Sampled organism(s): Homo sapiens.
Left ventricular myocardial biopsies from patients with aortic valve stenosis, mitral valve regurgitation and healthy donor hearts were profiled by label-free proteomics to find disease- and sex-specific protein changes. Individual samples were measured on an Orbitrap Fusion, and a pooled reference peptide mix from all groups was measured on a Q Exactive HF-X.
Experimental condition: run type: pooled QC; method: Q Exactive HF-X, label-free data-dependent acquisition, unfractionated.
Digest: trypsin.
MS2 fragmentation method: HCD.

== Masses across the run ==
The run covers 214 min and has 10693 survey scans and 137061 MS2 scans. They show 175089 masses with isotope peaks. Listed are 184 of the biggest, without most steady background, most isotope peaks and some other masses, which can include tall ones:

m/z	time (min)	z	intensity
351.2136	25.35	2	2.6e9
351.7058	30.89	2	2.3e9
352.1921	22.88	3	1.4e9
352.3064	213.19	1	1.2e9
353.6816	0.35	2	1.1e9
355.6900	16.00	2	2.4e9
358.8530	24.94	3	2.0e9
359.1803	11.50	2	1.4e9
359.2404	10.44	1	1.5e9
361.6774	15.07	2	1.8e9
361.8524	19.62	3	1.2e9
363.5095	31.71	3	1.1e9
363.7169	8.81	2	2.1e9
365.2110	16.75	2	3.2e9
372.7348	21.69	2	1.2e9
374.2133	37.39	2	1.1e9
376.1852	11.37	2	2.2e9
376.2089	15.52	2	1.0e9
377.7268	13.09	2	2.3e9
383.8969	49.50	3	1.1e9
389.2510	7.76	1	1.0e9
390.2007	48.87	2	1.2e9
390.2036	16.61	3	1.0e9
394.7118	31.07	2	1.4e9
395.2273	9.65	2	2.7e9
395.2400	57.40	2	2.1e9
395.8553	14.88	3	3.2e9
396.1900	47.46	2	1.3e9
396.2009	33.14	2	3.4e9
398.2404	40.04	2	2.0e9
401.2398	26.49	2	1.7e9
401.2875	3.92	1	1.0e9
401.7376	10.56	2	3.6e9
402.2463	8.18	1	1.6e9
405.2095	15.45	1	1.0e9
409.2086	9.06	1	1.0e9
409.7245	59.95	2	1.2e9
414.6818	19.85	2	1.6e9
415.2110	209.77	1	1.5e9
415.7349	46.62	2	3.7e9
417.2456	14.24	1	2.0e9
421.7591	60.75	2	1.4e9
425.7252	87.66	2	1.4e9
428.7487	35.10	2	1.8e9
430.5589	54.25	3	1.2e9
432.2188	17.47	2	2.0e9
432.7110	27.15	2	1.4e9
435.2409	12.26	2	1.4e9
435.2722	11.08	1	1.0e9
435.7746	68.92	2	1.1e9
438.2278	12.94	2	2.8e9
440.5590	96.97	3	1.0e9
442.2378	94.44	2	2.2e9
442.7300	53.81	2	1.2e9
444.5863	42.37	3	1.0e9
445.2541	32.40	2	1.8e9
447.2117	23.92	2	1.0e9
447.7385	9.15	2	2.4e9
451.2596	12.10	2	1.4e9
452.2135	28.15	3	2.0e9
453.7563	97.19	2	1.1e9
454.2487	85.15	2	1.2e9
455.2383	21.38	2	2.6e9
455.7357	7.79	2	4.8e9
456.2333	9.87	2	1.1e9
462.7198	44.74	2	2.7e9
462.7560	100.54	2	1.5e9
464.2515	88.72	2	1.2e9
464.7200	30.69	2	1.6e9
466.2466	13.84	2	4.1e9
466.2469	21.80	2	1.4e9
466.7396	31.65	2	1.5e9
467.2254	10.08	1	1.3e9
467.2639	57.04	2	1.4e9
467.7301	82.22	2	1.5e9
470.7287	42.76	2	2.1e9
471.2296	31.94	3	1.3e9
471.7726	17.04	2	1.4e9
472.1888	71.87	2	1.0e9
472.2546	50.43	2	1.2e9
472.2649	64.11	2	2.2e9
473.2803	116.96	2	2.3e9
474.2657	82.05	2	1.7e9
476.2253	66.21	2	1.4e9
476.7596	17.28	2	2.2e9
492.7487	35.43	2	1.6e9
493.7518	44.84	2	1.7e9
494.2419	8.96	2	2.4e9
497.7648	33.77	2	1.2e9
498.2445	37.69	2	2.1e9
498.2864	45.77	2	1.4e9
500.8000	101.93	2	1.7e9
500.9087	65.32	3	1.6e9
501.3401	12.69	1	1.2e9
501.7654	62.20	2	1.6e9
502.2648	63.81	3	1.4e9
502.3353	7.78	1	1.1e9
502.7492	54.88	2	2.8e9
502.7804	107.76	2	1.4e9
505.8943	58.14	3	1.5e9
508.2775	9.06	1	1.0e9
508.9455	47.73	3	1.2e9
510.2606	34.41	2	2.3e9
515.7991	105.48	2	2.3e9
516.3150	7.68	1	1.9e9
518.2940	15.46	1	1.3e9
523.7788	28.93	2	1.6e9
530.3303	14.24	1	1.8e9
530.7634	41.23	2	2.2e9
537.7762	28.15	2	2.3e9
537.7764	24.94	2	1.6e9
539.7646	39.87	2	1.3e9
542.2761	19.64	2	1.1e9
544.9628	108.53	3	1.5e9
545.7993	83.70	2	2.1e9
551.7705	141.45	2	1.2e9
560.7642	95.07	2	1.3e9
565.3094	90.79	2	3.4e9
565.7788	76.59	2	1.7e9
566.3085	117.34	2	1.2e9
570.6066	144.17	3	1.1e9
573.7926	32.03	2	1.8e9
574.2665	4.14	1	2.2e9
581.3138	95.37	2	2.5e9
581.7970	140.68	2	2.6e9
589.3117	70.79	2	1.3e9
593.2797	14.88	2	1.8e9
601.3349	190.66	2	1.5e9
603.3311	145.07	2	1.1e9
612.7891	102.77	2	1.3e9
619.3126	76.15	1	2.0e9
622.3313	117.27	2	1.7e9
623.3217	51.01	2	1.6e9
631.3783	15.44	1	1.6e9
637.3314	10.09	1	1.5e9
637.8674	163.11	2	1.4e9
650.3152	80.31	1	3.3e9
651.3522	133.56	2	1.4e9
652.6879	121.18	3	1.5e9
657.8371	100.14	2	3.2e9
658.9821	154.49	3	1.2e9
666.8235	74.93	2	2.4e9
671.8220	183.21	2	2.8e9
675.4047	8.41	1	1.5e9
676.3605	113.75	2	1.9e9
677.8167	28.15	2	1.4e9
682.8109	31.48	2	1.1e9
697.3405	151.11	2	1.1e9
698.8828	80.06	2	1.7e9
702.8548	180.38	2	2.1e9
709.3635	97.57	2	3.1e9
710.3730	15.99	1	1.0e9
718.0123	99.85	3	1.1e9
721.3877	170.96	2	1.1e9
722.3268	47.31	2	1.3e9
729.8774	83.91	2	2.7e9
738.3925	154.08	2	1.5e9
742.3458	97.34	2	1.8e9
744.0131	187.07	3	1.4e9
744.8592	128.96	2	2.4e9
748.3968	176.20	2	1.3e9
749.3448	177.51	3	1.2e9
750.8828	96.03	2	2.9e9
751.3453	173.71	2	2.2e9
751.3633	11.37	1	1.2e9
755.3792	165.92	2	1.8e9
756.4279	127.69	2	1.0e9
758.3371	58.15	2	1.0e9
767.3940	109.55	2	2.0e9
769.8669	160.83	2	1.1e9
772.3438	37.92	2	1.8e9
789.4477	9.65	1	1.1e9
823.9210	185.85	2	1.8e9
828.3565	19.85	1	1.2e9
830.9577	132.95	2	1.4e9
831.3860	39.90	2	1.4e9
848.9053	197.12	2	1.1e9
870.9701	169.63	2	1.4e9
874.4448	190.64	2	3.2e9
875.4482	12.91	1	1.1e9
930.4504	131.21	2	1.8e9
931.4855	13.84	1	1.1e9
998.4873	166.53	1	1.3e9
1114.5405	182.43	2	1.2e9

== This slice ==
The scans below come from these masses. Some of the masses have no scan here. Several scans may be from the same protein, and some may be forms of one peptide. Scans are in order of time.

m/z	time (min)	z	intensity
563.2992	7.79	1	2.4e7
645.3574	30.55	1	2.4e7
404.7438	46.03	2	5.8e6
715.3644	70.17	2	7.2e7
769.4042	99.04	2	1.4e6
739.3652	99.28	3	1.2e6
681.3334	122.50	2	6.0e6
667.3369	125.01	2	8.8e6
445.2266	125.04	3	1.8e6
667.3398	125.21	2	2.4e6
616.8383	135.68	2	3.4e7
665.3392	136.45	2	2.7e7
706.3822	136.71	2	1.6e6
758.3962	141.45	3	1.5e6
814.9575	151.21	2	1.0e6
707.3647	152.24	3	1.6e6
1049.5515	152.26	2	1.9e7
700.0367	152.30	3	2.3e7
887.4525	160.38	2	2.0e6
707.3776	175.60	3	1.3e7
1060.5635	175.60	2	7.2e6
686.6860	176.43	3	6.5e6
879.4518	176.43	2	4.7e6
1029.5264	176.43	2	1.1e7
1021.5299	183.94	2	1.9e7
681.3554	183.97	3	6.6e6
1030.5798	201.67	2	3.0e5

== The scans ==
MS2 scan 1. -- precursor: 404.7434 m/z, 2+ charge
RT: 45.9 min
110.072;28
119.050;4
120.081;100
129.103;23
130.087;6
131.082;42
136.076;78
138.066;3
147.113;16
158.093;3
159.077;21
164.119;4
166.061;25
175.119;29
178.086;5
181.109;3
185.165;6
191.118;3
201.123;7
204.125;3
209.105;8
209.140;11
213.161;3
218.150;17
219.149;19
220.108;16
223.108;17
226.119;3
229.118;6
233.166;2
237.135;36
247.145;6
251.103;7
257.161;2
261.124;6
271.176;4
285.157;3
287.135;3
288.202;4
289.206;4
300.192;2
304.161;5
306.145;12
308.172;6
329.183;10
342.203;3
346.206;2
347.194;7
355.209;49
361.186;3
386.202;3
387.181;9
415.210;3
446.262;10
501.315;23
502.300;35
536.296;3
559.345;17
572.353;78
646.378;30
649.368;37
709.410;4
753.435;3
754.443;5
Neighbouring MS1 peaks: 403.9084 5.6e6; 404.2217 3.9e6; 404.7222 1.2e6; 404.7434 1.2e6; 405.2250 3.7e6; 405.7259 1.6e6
Candidate: VHAGGVIR - 98%
What each peak is: 110.072 -> imm(H), 158.093 -> y1-NH3, 175.119 -> y1, 209.140 -> a2, 237.135 -> b2, 271.176 -> y2-NH3, 285.157 -> AGGV internal, 288.202 -> y2, 308.172 -> b3, 355.209 -> y7^2, 501.315 -> y5, 572.353 -> y6, 709.410 -> y7

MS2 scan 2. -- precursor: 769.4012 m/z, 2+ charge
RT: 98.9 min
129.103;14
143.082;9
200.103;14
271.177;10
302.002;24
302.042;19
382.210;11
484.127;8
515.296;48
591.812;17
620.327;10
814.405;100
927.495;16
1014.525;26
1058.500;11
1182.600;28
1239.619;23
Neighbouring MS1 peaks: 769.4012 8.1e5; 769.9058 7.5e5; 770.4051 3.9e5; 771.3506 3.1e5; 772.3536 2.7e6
Candidate: AAGVGPASLPSDPATAR - 99%
What each peak is: 143.082 -> b2, 200.103 -> b3, 515.296 -> y5, 591.812 -> y12^2, 620.327 -> y13^2, 814.405 -> y8, 927.495 -> y9, 1014.525 -> y10, 1182.600 -> y12, 1239.619 -> y13

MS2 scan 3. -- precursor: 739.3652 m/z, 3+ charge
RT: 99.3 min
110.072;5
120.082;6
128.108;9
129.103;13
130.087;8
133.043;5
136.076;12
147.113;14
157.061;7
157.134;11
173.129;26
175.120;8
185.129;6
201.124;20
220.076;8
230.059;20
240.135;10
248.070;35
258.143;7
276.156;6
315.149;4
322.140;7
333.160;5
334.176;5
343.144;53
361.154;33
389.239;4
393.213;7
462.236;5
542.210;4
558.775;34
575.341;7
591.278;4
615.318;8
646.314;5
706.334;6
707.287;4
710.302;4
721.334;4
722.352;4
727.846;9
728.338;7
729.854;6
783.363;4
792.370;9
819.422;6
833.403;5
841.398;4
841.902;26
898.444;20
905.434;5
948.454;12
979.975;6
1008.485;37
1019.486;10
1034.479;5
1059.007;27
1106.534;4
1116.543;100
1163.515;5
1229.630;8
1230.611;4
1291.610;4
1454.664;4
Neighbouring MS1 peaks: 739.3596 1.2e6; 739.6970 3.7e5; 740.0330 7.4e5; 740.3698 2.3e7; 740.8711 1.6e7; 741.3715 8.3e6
Candidate: VTGYIVEYKEEGKEEWEK - 99%
What each peak is: 129.103 -> y1-H2O, 130.087 -> y1-NH3, 136.076 -> imm(Y), 147.113 -> y1, 173.129 -> a2, 201.124 -> b2, 240.135 -> b3-H2O, 258.143 -> b3, 276.156 -> y2, 322.140 -> TGY internal, 334.176 -> GYI internal, 462.236 -> y3, 591.278 -> y4, 646.314 -> y10^2, 727.846 -> y11^2, 783.363 -> y12-H2O^2, 792.370 -> y12^2, 841.902 -> y13^2, 898.444 -> y14^2, 905.434 -> y7, 979.975 -> y15^2, 1008.485 -> y16^2, 1034.479 -> y8, 1059.007 -> y17^2, 1163.515 -> y9, 1291.610 -> y10
Probably mixed in: C[+57.0215]SLPAEEDSVLEK [z=2] - 248.070 -> b2, 361.154 -> b3, 389.239 -> y3, 575.341 -> y5, 948.454 -> y8, 1019.486 -> y9, 1116.543 -> y10, 1229.630 -> y11

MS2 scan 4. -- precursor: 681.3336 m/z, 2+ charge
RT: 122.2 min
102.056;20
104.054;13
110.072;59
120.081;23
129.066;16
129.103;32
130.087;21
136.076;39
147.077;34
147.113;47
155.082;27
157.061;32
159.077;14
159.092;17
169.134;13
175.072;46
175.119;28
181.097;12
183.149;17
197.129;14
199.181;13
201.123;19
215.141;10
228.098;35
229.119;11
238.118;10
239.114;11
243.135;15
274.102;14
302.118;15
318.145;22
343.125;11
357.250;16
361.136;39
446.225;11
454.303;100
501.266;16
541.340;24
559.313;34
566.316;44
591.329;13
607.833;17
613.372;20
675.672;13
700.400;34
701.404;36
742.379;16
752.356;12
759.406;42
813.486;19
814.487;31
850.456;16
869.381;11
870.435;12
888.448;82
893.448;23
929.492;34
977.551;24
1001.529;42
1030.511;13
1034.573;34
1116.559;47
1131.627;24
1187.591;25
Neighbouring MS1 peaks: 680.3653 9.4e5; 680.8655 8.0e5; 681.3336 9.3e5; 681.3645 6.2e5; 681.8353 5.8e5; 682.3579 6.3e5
Candidate: SSADLEW[+31.9898]SPPLK - 90%
What each peak is: 102.056 -> imm(E), 129.103 -> y1-H2O, 130.087 -> y1-NH3, 147.077 -> a2, 147.113 -> y1, 157.061 -> b2-H2O, 159.077 -> SA internal, 159.092 -> imm(W), 175.072 -> b2, 201.123 -> DL-CO internal, 215.141 -> LE-CO internal, 228.098 -> b3-H2O, 229.119 -> DL internal, 243.135 -> LE internal, 274.102 -> SAD internal, 343.125 -> b4-H2O, 357.250 -> y3, 361.136 -> b4, 454.303 -> y4, 501.266 -> y8^2, 541.340 -> y5, 742.379 -> y6-NH3, 759.406 -> y6, 870.435 -> y7-H2O, 888.448 -> y7, 1001.529 -> y8, 1116.559 -> y9, 1187.591 -> y10

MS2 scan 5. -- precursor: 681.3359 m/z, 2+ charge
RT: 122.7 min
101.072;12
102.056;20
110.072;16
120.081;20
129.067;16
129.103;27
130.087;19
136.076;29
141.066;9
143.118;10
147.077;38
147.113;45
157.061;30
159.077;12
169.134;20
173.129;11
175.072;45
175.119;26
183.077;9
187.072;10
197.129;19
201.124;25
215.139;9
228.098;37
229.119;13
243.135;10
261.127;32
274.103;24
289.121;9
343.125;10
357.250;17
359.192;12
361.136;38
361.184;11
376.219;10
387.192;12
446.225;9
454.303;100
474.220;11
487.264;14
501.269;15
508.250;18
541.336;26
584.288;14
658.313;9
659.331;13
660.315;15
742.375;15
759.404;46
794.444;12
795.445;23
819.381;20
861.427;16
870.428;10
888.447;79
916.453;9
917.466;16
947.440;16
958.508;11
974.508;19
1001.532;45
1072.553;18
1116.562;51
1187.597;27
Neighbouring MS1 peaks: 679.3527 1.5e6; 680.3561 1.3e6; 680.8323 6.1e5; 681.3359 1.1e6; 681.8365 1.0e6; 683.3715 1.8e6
The same precursor as scan 4. Recurring here: scan 4's y4, y5, y6, y7, y8, y8^2, y9 and y10.
Candidate: SSADLEW[+31.9898]SPPLK - 90%
What each peak is: 102.056 -> imm(E), 129.103 -> y1-H2O, 130.087 -> y1-NH3, 141.066 -> SA-H2O internal, 147.077 -> a2, 147.113 -> y1, 157.061 -> b2-H2O, 159.077 -> SA internal, 175.072 -> b2, 187.072 -> AD internal, 201.124 -> DL-CO internal, 215.139 -> LE-CO internal, 228.098 -> b3-H2O, 229.119 -> DL internal, 243.135 -> LE internal, 274.103 -> SAD internal, 343.125 -> b4-H2O, 357.250 -> y3, 361.136 -> b4, 446.225 -> a5, 454.303 -> y4, 474.220 -> b5, 501.269 -> y8^2, 541.336 -> y5, 742.375 -> y6-NH3, 759.404 -> y6, 888.447 -> y7, 1001.532 -> y8, 1116.562 -> y9, 1187.597 -> y10

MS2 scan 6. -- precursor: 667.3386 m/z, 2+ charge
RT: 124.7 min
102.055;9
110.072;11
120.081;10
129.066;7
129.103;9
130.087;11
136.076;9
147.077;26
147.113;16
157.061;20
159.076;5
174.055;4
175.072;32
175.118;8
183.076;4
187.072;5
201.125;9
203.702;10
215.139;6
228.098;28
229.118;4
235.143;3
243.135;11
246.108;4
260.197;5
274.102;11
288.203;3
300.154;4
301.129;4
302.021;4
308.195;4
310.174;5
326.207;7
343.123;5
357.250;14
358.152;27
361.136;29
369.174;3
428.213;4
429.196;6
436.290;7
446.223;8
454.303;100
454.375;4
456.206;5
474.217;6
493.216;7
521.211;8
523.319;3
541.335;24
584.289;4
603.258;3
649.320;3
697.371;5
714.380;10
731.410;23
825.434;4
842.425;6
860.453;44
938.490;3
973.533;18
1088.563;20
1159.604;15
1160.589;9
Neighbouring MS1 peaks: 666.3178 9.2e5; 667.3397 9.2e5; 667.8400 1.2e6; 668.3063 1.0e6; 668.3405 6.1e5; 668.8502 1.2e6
Compared with scan 4, the neutral mass is about 27.99 Da lighter. Shared peaks include that scan's b2, b4, y1, y3, y4 and y5. Moved by the same mass: that scan's y6 to 731.410, y7 to 860.453, y8 to 973.533, y9 to 1088.563, y10 to 1159.604.
Candidate: SSADLEW[+3.9949]SPPLK - 90%
What each peak is: 102.055 -> imm(E), 129.103 -> y1-H2O, 130.087 -> y1-NH3, 147.077 -> a2, 147.113 -> y1, 157.061 -> b2-H2O, 159.076 -> SA internal, 175.072 -> b2, 187.072 -> AD internal, 201.125 -> DL-CO internal, 215.139 -> LE-CO internal, 228.098 -> b3-H2O, 229.118 -> DL internal, 243.135 -> LE internal, 246.108 -> b3, 260.197 -> y2, 274.102 -> SAD internal, 300.154 -> ADL internal, 308.195 -> PPL internal, 343.123 -> b4-H2O, 357.250 -> y3, 361.136 -> b4, 429.196 -> ADLE internal, 436.290 -> y4-H2O, 446.223 -> a5, 454.303 -> y4, 456.206 -> b5-H2O, 474.217 -> b5, 523.319 -> y5-H2O, 541.335 -> y5, 603.258 -> b6, 714.380 -> y6-NH3, 731.410 -> y6, 860.453 -> y7, 973.533 -> y8, 1088.563 -> y9, 1159.604 -> y10

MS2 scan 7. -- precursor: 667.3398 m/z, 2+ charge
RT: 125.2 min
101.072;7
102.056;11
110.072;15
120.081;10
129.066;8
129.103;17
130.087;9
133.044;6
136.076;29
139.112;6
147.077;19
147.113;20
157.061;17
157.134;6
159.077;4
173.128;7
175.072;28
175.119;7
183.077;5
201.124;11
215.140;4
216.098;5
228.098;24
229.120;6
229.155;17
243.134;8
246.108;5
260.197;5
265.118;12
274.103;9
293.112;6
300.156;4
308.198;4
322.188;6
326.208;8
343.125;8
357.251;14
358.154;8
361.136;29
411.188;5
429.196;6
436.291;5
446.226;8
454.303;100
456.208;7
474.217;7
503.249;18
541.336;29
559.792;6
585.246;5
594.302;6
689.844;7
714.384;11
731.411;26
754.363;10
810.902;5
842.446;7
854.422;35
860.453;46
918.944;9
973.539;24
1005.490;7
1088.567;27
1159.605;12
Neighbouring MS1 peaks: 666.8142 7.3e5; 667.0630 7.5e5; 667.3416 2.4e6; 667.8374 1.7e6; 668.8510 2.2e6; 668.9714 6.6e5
The same precursor as scan 6. Shared peaks include that scan's y3, y4, y5, y6, y7, y8, y9 and y10.
Candidate: SSADLEW[+3.9949]SPPLK - 90%
What each peak is: 102.056 -> imm(E), 129.103 -> y1-H2O, 130.087 -> y1-NH3, 147.077 -> a2, 147.113 -> y1, 157.061 -> b2-H2O, 159.077 -> SA internal, 175.072 -> b2, 201.124 -> DL-CO internal, 215.140 -> LE-CO internal, 228.098 -> b3-H2O, 229.120 -> DL internal, 243.134 -> LE internal, 246.108 -> b3, 260.197 -> y2, 274.103 -> SAD internal, 300.156 -> ADL internal, 308.198 -> PPL internal, 343.125 -> b4-H2O, 357.251 -> y3, 361.136 -> b4, 429.196 -> ADLE internal, 436.291 -> y4-H2O, 446.226 -> a5, 454.303 -> y4, 456.208 -> b5-H2O, 474.217 -> b5, 541.336 -> y5, 714.384 -> y6-NH3, 731.411 -> y6, 842.446 -> y7-H2O, 860.453 -> y7, 973.539 -> y8, 1088.567 -> y9, 1159.605 -> y10

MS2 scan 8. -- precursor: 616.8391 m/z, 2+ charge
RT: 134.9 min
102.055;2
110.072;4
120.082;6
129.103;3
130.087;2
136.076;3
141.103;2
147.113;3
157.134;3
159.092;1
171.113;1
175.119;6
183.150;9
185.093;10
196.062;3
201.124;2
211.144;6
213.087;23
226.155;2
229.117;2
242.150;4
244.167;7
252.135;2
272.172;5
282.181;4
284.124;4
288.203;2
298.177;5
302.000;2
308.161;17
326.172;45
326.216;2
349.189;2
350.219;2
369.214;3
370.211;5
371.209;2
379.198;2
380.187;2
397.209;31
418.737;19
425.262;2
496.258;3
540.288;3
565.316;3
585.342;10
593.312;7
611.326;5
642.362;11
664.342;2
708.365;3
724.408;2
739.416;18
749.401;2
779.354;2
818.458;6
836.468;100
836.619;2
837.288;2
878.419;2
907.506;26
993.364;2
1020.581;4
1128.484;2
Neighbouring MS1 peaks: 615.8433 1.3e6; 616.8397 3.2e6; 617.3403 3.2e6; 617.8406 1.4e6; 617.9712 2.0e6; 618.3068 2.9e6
Candidate: DPIAPPGPPFPK - 99%
What each peak is: 120.082 -> imm(F), 129.103 -> y1-H2O, 130.087 -> y1-NH3, 147.113 -> y1, 183.150 -> PI-CO internal, 185.093 -> a2, 211.144 -> PI internal, 213.087 -> b2, 226.155 -> y2-H2O, 244.167 -> y2, 252.135 -> PPG internal, 282.181 -> PIA internal, 298.177 -> a3, 308.161 -> b3-H2O, 326.172 -> b3, 349.189 -> PPGP internal, 369.214 -> a4, 370.211 -> y7^2, 379.198 -> b4-H2O, 397.209 -> b4, 418.737 -> y8^2, 496.258 -> PGPPF internal, 585.342 -> y5, 593.312 -> PPGPPF internal, 642.362 -> y6, 739.416 -> y7, 836.468 -> y8, 907.506 -> y9, 1020.581 -> y10

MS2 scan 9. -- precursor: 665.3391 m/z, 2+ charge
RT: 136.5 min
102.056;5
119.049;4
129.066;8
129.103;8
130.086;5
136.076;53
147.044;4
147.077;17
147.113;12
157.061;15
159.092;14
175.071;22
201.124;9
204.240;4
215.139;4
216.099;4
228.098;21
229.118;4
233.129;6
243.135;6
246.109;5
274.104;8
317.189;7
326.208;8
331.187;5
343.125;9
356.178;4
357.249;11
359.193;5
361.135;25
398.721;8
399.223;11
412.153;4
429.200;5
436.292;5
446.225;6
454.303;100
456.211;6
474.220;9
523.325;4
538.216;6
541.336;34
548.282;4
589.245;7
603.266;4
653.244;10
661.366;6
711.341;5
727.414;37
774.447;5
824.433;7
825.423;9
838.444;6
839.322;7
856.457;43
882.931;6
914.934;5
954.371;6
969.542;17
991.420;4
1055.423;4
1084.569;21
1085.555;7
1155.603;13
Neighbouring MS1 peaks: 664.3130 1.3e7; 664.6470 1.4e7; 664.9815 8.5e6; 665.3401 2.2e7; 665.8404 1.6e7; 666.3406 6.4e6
Against scan 6, this peptide measures about 4.00 Da lighter. Shared peaks include that scan's b3, b4, b5, b6, y1, y3, y4 and y5. Moved by the same mass: that scan's y6 to 727.414, y7 to 856.457, y8 to 969.542, y9 to 1084.569, y10 to 1155.603.
Candidate: SSADLEWSPPLK - 99%
What each peak is: 102.056 -> imm(E), 129.103 -> y1-H2O, 130.086 -> y1-NH3, 147.077 -> a2, 147.113 -> y1, 157.061 -> b2-H2O, 159.092 -> imm(W), 175.071 -> b2, 201.124 -> DL-CO internal, 215.139 -> LE-CO internal, 228.098 -> b3-H2O, 229.118 -> DL internal, 243.135 -> LE internal, 246.109 -> b3, 274.104 -> SAD internal, 343.125 -> b4-H2O, 357.249 -> y3, 361.135 -> b4, 429.200 -> ADLE internal, 436.292 -> y4-H2O, 446.225 -> a5, 454.303 -> y4, 456.211 -> b5-H2O, 474.220 -> b5, 523.325 -> y5-H2O, 541.336 -> y5, 603.266 -> b6, 727.414 -> y6, 838.444 -> y7-H2O, 856.457 -> y7, 969.542 -> y8, 1084.569 -> y9, 1155.603 -> y10

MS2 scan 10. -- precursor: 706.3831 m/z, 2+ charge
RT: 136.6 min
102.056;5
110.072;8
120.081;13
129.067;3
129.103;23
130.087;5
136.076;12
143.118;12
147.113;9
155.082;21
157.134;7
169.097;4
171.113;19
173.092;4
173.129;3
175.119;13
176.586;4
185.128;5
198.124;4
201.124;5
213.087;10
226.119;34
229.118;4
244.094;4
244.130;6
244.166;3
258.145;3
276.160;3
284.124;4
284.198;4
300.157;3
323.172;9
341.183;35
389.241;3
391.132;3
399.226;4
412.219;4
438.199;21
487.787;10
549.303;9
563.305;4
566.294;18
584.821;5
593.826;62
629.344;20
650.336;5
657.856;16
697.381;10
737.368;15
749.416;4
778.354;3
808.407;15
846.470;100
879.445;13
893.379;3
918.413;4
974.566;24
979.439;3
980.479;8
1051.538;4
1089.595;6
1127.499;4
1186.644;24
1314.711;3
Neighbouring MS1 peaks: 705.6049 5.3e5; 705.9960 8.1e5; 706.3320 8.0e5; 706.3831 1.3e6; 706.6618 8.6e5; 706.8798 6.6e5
Candidate: PGAPDKPTVSSVTR - 99%
What each peak is: 129.067 -> GA internal, 155.082 -> b2, 169.097 -> AP internal, 173.129 -> TV-CO internal, 175.119 -> y1, 198.124 -> a3, 201.124 -> TV internal, 213.087 -> PD internal, 226.119 -> b3, 244.130 -> DK internal, 284.124 -> APD internal, 323.172 -> b4, 341.183 -> PDK internal, 412.219 -> APDK internal, 438.199 -> b5, 487.787 -> y9^2, 549.303 -> y5, 566.294 -> b6, 584.821 -> y11-H2O^2, 593.826 -> y11^2, 629.344 -> y12^2, 657.856 -> y13^2, 697.381 -> precursor-H2O^2, 749.416 -> y7, 846.470 -> y8, 974.566 -> y9, 1089.595 -> y10, 1186.644 -> y11, 1314.711 -> y13

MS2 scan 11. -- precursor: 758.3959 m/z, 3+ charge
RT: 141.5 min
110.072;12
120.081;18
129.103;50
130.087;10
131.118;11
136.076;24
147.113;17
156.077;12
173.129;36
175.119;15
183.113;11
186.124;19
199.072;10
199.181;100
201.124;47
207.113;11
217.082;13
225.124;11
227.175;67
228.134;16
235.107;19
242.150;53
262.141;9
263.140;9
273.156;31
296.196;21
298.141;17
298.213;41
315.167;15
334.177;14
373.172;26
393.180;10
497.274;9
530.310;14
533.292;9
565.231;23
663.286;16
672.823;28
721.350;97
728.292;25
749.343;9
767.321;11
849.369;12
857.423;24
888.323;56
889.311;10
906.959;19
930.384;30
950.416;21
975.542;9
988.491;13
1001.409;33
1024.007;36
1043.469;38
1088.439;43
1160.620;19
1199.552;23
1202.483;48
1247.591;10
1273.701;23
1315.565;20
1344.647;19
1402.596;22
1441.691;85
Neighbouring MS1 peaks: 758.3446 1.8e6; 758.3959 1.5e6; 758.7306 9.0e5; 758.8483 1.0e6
Candidate: IIAYVSGKPPPTVTWNMNER - 99%
What each peak is: 136.076 -> imm(Y), 175.119 -> y1, 199.181 -> a2, 227.175 -> b2, 273.156 -> SGK internal, 298.213 -> b3, 334.177 -> AYV internal, 663.286 -> y5, 672.823 -> y11^2, 721.350 -> y12^2, 849.369 -> y6, 857.423 -> y15^2, 906.959 -> y16^2, 950.416 -> y7, 988.491 -> y17^2, 1024.007 -> y18^2, 1247.591 -> y10, 1344.647 -> y11, 1441.691 -> y12
Probably mixed in: ISLNSLC[+57.0215]YGDMDK [z=2] - 147.113 -> y1, 201.124 -> b2, 262.141 -> y2, 393.180 -> y3, 565.231 -> y5, 728.292 -> y6, 888.323 -> y7, 1001.409 -> y8, 1088.439 -> y9, 1202.483 -> y10, 1315.565 -> y11, 1402.596 -> y12

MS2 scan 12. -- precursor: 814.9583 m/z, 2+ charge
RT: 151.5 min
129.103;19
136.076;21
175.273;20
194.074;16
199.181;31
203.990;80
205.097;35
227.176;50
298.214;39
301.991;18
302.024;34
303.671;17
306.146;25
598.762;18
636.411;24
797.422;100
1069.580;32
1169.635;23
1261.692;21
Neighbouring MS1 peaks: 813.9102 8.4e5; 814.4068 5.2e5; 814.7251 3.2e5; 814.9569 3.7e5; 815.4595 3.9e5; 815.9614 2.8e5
Compared with scan 11, this peptide measures about 644.26 Da lighter. Shared peaks include that scan's b2 and b3. Moved by the same mass: that scan's y7 to 306.146 (y2 here), y12 to 797.422 (y7 here).
Candidate: IIAYVSGKPPPTVTW - 90%
What each peak is: 136.076 -> imm(Y), 199.181 -> a2, 205.097 -> y1, 227.176 -> b2, 298.214 -> b3, 306.146 -> y2, 797.422 -> y7, 1069.580 -> y10

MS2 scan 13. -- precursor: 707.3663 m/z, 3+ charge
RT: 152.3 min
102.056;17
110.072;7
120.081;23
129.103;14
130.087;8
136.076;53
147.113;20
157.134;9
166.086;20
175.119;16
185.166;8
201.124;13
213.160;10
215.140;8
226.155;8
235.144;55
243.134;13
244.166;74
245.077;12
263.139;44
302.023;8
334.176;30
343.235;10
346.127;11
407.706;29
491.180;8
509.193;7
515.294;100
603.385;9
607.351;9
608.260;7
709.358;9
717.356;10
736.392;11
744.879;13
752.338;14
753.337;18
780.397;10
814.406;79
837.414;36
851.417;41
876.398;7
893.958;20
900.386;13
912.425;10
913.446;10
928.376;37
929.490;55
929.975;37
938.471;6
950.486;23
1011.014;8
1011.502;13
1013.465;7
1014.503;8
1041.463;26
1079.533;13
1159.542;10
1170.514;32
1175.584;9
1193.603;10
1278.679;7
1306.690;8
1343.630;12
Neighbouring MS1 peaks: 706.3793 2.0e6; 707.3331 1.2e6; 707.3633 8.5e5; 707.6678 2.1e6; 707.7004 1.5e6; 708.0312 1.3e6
Candidate: not identified

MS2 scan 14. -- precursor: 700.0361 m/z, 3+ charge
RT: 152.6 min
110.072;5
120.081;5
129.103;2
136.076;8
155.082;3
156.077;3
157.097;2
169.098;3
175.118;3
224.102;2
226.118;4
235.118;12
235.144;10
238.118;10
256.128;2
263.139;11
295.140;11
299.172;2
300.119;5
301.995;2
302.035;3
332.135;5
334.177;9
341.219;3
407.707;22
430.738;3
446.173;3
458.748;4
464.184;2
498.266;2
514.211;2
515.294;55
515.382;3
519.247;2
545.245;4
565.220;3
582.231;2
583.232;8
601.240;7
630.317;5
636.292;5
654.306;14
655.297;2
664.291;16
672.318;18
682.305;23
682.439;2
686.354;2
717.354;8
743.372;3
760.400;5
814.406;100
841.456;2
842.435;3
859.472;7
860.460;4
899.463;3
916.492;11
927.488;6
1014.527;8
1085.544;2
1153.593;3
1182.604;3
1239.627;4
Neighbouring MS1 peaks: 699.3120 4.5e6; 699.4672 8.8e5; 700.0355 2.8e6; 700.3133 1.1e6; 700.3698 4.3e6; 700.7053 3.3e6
Against scan 2, this peptide measures about 560.30 Da heavier. Shared peaks include that scan's y5, y8, y9, y10, y12 and y13. Moved by the same mass: scan 2's b3 to 760.400 (b8 here).
Candidate: VYAINAAGVGPASLPSDPATAR - 99%
What each peak is: 129.103 -> GV-CO internal, 136.076 -> imm(Y), 155.082 -> GP internal, 157.097 -> GV internal, 169.098 -> PA internal, 175.118 -> y1, 226.118 -> GPA internal, 235.144 -> a2, 238.118 -> PAS-H2O internal, 256.128 -> PAS internal, 263.139 -> b2, 299.172 -> AIN internal, 300.119 -> PSD internal, 334.177 -> b3, 407.707 -> y8^2, 498.266 -> y5-NH3, 515.294 -> y5, 630.317 -> y6, 686.354 -> b7-NH3, 717.354 -> y7, 743.372 -> b8-NH3, 760.400 -> b8, 814.406 -> y8, 841.456 -> b9-H2O, 842.435 -> b9-NH3, 859.472 -> b9, 899.463 -> b10-NH3, 916.492 -> b10, 927.488 -> y9, 1014.527 -> y10, 1085.544 -> y11, 1153.593 -> b13-H2O, 1182.604 -> y12, 1239.627 -> y13

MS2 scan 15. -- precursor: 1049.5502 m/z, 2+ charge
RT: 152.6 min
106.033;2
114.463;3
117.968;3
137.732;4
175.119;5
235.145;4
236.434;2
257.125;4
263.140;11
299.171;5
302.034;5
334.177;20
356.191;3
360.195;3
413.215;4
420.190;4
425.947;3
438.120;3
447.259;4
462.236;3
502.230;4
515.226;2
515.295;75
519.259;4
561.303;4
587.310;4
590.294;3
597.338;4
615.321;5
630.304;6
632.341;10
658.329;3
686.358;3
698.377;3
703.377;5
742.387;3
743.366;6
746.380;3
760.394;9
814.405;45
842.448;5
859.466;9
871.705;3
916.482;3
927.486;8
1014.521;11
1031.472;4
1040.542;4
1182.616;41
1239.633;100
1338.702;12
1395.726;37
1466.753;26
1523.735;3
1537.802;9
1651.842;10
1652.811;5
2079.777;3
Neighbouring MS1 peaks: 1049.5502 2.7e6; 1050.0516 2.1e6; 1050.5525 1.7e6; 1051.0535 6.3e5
The same neutral mass as scan 14, at another charge and at about the same time. The peaks in common include scan 14's b10, y1, y5, y8, y9, y10, y12 and y13.
Candidate: VYAINAAGVGPASLPSDPATAR - 99%
What each peak is: 175.119 -> y1, 235.145 -> a2, 257.125 -> NAA internal, 263.140 -> b2, 299.171 -> AIN internal, 334.177 -> b3, 447.259 -> b4, 462.236 -> YAIN internal, 515.295 -> y5, 561.303 -> b5, 615.321 -> b6-NH3, 632.341 -> b6, 686.358 -> b7-NH3, 703.377 -> b7, 742.387 -> b8-H2O, 743.366 -> b8-NH3, 760.394 -> b8, 814.405 -> y8, 842.448 -> b9-NH3, 859.466 -> b9, 916.482 -> b10, 927.486 -> y9, 1014.521 -> y10, 1040.542 -> precursor-H2O^2, 1182.616 -> y12, 1239.633 -> y13, 1338.702 -> y14, 1395.726 -> y15, 1466.753 -> y16, 1537.802 -> y17, 1651.842 -> y18

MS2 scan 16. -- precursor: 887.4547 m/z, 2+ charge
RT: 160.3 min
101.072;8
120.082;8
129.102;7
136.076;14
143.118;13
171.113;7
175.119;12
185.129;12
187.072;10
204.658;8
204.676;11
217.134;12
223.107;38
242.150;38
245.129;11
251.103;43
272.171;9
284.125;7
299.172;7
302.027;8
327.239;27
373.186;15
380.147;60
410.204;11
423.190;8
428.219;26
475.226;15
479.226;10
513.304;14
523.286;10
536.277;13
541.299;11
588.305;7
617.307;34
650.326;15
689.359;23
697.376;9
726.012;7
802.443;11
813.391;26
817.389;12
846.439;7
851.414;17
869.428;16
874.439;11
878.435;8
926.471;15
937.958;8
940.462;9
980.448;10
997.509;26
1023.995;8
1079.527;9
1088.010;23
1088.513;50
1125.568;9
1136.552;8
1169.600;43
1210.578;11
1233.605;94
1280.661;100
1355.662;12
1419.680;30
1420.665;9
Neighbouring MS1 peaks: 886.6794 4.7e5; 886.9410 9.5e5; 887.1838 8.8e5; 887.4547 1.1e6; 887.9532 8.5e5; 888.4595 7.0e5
Candidate: IAGIGEPGEVTDVIEM[+15.9949]K - 99%
What each peak is: 129.102 -> y1-H2O, 185.129 -> b2, 242.150 -> b3, 284.125 -> GEP internal, 299.172 -> AGIG internal, 423.190 -> y3, 513.304 -> a6, 523.286 -> b6-H2O, 536.277 -> y4, 541.299 -> b6, 617.307 -> y11^2, 851.414 -> y7, 1079.527 -> y9, 1136.552 -> y10, 1169.600 -> y11-CH4SO, 1233.605 -> y11, 1355.662 -> y13-CH4SO, 1419.680 -> y13

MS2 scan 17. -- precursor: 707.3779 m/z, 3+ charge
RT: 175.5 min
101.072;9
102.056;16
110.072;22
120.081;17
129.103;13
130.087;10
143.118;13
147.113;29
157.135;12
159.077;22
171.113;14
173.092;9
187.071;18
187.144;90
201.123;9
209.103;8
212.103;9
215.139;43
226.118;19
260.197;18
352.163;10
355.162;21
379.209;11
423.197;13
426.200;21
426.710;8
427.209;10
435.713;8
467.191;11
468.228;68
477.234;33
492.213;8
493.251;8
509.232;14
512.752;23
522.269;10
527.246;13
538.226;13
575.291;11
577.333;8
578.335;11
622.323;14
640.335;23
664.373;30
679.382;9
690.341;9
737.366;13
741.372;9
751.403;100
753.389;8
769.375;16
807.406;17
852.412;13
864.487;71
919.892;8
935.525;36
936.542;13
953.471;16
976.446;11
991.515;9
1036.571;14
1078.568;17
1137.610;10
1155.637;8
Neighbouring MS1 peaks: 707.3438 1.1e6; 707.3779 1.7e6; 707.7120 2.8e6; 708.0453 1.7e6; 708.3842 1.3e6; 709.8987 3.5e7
Candidate: TLPQEATIETTAISSSMVIK - 98%
What each peak is: 101.072 -> imm(Q), 102.056 -> imm(E), 129.103 -> y1-H2O, 130.087 -> y1-NH3, 147.113 -> y1, 173.092 -> AT internal, 187.144 -> a2, 201.123 -> IS internal, 215.139 -> b2, 226.118 -> PQ internal, 260.197 -> y2, 355.162 -> PQE internal, 426.200 -> PQEA internal, 527.246 -> PQEAT internal, 577.333 -> y5, 622.323 -> b6-H2O, 640.335 -> b6, 664.373 -> y6, 741.372 -> b7, 751.403 -> y7, 864.487 -> y8, 935.525 -> y9, 1036.571 -> y10, 1137.610 -> y11

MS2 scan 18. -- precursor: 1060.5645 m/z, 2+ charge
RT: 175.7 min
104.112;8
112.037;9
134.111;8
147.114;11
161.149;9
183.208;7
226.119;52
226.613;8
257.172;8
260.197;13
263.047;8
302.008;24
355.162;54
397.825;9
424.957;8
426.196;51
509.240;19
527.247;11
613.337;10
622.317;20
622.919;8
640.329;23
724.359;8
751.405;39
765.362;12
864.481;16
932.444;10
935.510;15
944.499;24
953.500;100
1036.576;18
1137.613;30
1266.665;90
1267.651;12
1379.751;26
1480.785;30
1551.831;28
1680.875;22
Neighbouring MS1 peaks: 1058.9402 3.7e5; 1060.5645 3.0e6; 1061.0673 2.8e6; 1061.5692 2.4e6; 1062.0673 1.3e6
The same neutral mass as scan 17, at another charge and at about the same time. Shared peaks include scan 17's b6, y1, y2, y7, y8, y9, y10 and y11.
Candidate: TLPQEATIETTAISSSMVIK - 99%
What each peak is: 147.114 -> y1, 226.119 -> PQ internal, 260.197 -> y2, 355.162 -> PQE internal, 426.196 -> PQEA internal, 527.247 -> PQEAT internal, 622.317 -> b6-H2O, 640.329 -> b6, 724.359 -> b7-NH3, 751.405 -> y7, 864.481 -> y8, 935.510 -> y9, 944.499 -> y18-H2O^2, 953.500 -> y18^2, 1036.576 -> y10, 1137.613 -> y11, 1266.665 -> y12, 1379.751 -> y13, 1480.785 -> y14, 1551.831 -> y15, 1680.875 -> y16

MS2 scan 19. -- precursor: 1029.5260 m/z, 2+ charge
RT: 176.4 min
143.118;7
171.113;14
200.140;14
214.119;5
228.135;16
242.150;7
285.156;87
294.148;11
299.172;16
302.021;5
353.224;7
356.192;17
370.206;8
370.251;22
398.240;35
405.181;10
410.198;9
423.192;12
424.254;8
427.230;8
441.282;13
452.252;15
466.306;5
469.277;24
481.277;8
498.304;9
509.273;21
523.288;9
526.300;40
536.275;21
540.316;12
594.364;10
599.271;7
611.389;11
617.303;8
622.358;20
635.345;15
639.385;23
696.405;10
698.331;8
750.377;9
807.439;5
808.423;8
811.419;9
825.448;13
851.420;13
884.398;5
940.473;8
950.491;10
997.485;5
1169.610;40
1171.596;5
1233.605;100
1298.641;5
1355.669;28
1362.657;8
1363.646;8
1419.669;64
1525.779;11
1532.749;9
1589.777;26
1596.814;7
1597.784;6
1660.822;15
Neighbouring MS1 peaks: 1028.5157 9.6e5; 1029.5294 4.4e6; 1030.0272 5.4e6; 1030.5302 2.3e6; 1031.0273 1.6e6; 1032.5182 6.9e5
Relative to scan 16, this peptide measures about 284.14 Da heavier. Shared peaks include scan 16's y3, y4, y7, y11, y11^2 and y13. Shifted by that mass: scan 16's b2 to 469.277 (b5 here), b3 to 526.300 (b6 here), b6 to 825.448 (b9 here).
Candidate: AVNIAGIGEPGEVTDVIEM[+15.9949]K - 99%
What each peak is: 143.118 -> a2, 171.113 -> b2, 200.140 -> NI-CO internal, 214.119 -> VN internal, 228.135 -> NI internal, 242.150 -> IAG internal, 285.156 -> b3, 294.148 -> y2, 299.172 -> NIA internal, 356.192 -> NIAG internal, 398.240 -> b4, 405.181 -> y3-H2O, 423.192 -> y3, 441.282 -> a5, 452.252 -> b5-NH3, 469.277 -> b5, 498.304 -> a6, 509.273 -> b6-NH3, 526.300 -> b6, 536.275 -> y4, 599.271 -> PGEVTD internal, 611.389 -> a7, 617.303 -> y11^2, 622.358 -> b7-NH3, 635.345 -> y5, 639.385 -> b7, 696.405 -> b8, 750.377 -> y6, 807.439 -> b9-H2O, 808.423 -> b9-NH3, 825.448 -> b9, 851.420 -> y7, 950.491 -> y8, 1169.610 -> y11-CH4SO, 1233.605 -> y11, 1298.641 -> y12-CH4SO, 1355.669 -> y13-CH4SO, 1362.657 -> y12, 1419.669 -> y13, 1525.779 -> y15-CH4SO, 1532.749 -> y14, 1589.777 -> y15, 1596.814 -> y16-CH4SO, 1660.822 -> y16

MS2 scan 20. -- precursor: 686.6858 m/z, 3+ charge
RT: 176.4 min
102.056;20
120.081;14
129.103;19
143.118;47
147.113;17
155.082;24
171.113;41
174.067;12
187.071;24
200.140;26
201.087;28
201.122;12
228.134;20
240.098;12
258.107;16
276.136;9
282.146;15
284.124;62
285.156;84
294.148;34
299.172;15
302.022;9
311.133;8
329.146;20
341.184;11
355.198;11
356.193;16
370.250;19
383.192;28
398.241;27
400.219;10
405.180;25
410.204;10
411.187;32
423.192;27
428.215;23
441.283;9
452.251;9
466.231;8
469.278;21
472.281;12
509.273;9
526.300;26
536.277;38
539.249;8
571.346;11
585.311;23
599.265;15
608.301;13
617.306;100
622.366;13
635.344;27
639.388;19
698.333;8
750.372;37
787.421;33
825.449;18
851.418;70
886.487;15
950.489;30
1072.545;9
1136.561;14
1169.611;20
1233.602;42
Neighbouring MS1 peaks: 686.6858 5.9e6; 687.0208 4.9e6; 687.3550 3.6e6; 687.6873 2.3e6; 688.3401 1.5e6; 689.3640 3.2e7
Same neutral mass as scan 19, in a different charge state and at about the same time. Recurring here: that scan's y3, y4, y5, y6, y7, y8, y11 and y11^2.
Candidate: AVNIAGIGEPGEVTDVIEM[+15.9949]K - 99%
What each peak is: 102.056 -> imm(E), 129.103 -> y1-H2O, 143.118 -> a2, 147.113 -> y1, 155.082 -> PG internal, 171.113 -> b2, 187.071 -> GE internal, 200.140 -> NI-CO internal, 201.122 -> VT internal, 228.134 -> NI internal, 276.136 -> y2-H2O, 284.124 -> GEP internal, 285.156 -> b3, 294.148 -> y2, 299.172 -> NIA internal, 356.193 -> NIAG internal, 383.192 -> PGEV internal, 398.241 -> b4, 405.180 -> y3-H2O, 423.192 -> y3, 441.283 -> a5, 452.251 -> b5-NH3, 469.278 -> b5, 472.281 -> y4-CH4SO, 509.273 -> b6-NH3, 526.300 -> b6, 536.277 -> y4, 571.346 -> y5-CH4SO, 585.311 -> y11-CH4SO^2, 599.265 -> PGEVTD internal, 608.301 -> y11-H2O^2, 617.306 -> y11^2, 635.344 -> y5, 639.388 -> b7, 750.372 -> y6, 787.421 -> y7-CH4SO, 825.449 -> b9, 851.418 -> y7, 886.487 -> y8-CH4SO, 950.489 -> y8, 1136.561 -> y10, 1169.611 -> y11-CH4SO, 1233.602 -> y11

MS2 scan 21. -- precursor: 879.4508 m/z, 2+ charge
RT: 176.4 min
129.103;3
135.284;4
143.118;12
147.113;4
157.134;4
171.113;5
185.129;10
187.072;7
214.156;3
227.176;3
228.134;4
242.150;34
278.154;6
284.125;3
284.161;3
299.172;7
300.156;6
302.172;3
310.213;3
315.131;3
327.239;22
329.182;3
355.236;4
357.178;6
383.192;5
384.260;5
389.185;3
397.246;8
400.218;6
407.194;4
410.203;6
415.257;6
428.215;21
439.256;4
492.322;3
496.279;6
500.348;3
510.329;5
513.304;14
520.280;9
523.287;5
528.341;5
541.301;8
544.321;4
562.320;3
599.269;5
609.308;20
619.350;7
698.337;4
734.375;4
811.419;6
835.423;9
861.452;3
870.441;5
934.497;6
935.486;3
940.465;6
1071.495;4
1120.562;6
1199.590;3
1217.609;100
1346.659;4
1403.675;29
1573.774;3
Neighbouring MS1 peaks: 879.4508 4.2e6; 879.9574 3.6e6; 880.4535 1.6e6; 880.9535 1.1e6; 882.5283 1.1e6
Relative to scan 16, the neutral mass is about 16.01 Da lighter. Shared peaks include scan 16's b2, b3 and b6. Shifted by that mass, divided by the ion's charge: scan 16's y4 to 520.280, y7 to 835.423, y10 to 1120.562, y11 to 1217.609, y11^2 to 609.308.
Candidate: IAGIGEPGEVTDVIEMK - 99%
What each peak is: 129.103 -> y1-H2O, 143.118 -> GI-CO internal, 147.113 -> y1, 157.134 -> a2, 171.113 -> GI internal, 185.129 -> b2, 187.072 -> GE internal, 214.156 -> a3, 228.134 -> GIG internal, 242.150 -> b3, 278.154 -> y2, 284.125 -> GEP internal, 299.172 -> AGIG internal, 300.156 -> IGE internal, 327.239 -> a4, 355.236 -> b4, 357.178 -> GIGE internal, 383.192 -> PGEV internal, 389.185 -> y3-H2O, 407.194 -> y3, 513.304 -> a6, 520.280 -> y4, 523.287 -> b6-H2O, 541.301 -> b6, 599.269 -> PGEVTD internal, 609.308 -> y11^2, 619.350 -> y5, 734.375 -> y6, 835.423 -> y7, 870.441 -> precursor-H2O^2, 934.497 -> y8, 1120.562 -> y10, 1199.590 -> y11-H2O, 1217.609 -> y11, 1346.659 -> y12, 1403.675 -> y13, 1573.774 -> y15

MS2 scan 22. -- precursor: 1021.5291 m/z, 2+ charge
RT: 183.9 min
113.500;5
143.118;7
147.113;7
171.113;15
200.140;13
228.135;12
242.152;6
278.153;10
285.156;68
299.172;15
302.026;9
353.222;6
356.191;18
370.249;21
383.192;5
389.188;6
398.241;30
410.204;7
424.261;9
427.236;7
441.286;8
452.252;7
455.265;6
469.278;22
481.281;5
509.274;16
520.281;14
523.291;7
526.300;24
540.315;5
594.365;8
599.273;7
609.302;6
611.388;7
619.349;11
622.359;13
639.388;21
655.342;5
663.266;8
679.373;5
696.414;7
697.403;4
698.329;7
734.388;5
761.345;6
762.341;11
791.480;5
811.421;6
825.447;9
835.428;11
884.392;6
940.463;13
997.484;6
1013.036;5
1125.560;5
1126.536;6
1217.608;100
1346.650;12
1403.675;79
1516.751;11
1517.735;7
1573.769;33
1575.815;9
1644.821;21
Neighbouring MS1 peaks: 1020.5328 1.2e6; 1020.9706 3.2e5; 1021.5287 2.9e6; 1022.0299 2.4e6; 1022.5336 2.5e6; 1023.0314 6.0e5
Compared with scan 20, this peptide measures about 15.99 Da lighter. Recurring here: that scan's b2, b3, b4, b5, b6, b7, b9 and y1. Moved by the same mass: that scan's y2 to 278.153, y4 to 520.281, y5 to 619.349, y7 to 835.428, y11 to 1217.608.
Candidate: AVNIAGIGEPGEVTDVIEMK - 99%
What each peak is: 143.118 -> a2, 147.113 -> y1, 171.113 -> b2, 200.140 -> NI-CO internal, 228.135 -> NI internal, 242.152 -> IAG internal, 278.153 -> y2, 285.156 -> b3, 299.172 -> NIA internal, 356.191 -> NIAG internal, 383.192 -> PGEV internal, 389.188 -> y3-H2O, 398.241 -> b4, 441.286 -> a5, 452.252 -> b5-NH3, 469.278 -> b5, 509.274 -> b6-NH3, 520.281 -> y4, 526.300 -> b6, 599.273 -> PGEVTD internal, 609.302 -> y11^2, 611.388 -> a7, 619.349 -> y5, 622.359 -> b7-NH3, 639.388 -> b7, 679.373 -> b8-NH3, 696.414 -> b8, 825.447 -> b9, 835.428 -> y7, 1217.608 -> y11, 1346.650 -> y12, 1403.675 -> y13, 1516.751 -> y14, 1573.769 -> y15, 1644.821 -> y16

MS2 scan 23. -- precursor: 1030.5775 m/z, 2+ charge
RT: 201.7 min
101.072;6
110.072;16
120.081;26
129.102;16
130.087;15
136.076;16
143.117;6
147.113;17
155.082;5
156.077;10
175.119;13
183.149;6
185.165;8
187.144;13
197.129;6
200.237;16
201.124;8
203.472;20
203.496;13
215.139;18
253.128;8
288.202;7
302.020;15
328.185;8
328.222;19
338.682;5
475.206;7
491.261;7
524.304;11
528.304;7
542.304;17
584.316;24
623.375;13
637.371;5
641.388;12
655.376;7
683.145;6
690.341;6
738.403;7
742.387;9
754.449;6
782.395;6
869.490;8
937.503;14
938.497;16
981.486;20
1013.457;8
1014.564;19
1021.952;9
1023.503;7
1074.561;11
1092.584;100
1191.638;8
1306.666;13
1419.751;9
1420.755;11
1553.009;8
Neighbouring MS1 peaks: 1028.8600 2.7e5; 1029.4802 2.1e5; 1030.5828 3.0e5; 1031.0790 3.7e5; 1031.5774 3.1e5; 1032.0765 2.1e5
Candidate: TIIVDVLDVPGPVGTPFLAH - 99%
What each peak is: 110.072 -> imm(H), 120.081 -> imm(F), 155.082 -> PG internal, 156.077 -> y1, 187.144 -> a2, 197.129 -> b2-H2O, 215.139 -> b2, 328.185 -> IVD internal, 328.222 -> b3, 524.304 -> b5-H2O, 584.316 -> y5, 623.375 -> b6-H2O, 641.388 -> b6, 742.387 -> y7, 869.490 -> b8, 938.497 -> y9, 1074.561 -> y11-H2O, 1092.584 -> y11, 1191.638 -> y12, 1306.666 -> y13, 1419.751 -> y14, 1420.755 -> y14+i

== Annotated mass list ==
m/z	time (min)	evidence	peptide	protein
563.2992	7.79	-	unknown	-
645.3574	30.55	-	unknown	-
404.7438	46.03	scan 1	VHAGGVIR	TTN
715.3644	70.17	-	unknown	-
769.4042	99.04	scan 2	AAGVGPASLPSDPATAR	TTN
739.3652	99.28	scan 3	VTGYIVEYKEEGKEEWEK	TTN
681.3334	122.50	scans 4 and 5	SSADLEW[+31.9898]SPPLK	TTN
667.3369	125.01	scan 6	SSADLEW[+3.9949]SPPLK	TTN
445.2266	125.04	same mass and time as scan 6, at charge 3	SSADLEW[+3.9949]SPPLK	TTN
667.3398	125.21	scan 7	SSADLEW[+3.9949]SPPLK	TTN
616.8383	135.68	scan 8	DPIAPPGPPFPK	TTN
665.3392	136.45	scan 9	SSADLEWSPPLK	TTN
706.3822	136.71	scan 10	PGAPDKPTVSSVTR	TTN
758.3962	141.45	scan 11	IIAYVSGKPPPTVTWNMNER	TTN
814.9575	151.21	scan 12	IIAYVSGKPPPTVTW	TTN
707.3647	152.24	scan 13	unknown	-
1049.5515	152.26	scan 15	VYAINAAGVGPASLPSDPATAR	TTN
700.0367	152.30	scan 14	VYAINAAGVGPASLPSDPATAR	TTN
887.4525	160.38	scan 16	IAGIGEPGEVTDVIEM[+15.9949]K	TTN
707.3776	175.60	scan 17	TLPQEATIETTAISSSMVIK	TTN
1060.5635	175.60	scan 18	TLPQEATIETTAISSSMVIK	TTN
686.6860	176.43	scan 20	AVNIAGIGEPGEVTDVIEM[+15.9949]K	TTN
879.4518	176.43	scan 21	IAGIGEPGEVTDVIEMK	TTN
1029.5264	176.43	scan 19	AVNIAGIGEPGEVTDVIEM[+15.9949]K	TTN
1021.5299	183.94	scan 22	AVNIAGIGEPGEVTDVIEMK	TTN
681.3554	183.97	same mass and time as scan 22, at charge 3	AVNIAGIGEPGEVTDVIEMK	TTN
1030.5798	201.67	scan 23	TIIVDVLDVPGPVGTPFLAH	TTN

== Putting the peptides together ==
- Scans 1, 2, 3, 4, 5, 6, 7, 8, 9, 10, 11, 12, 14, 15, 16, 17, 18, 19, 20, 21, 22 and 23: 13 peptides of Titin (TTN, Q8WZ42). These scans cover residues 17244-17257, 17322-17355, 17362-17373, 17379-17396, 17424-17443, 17463-17510 and 17534-17553 of its 34350 residues.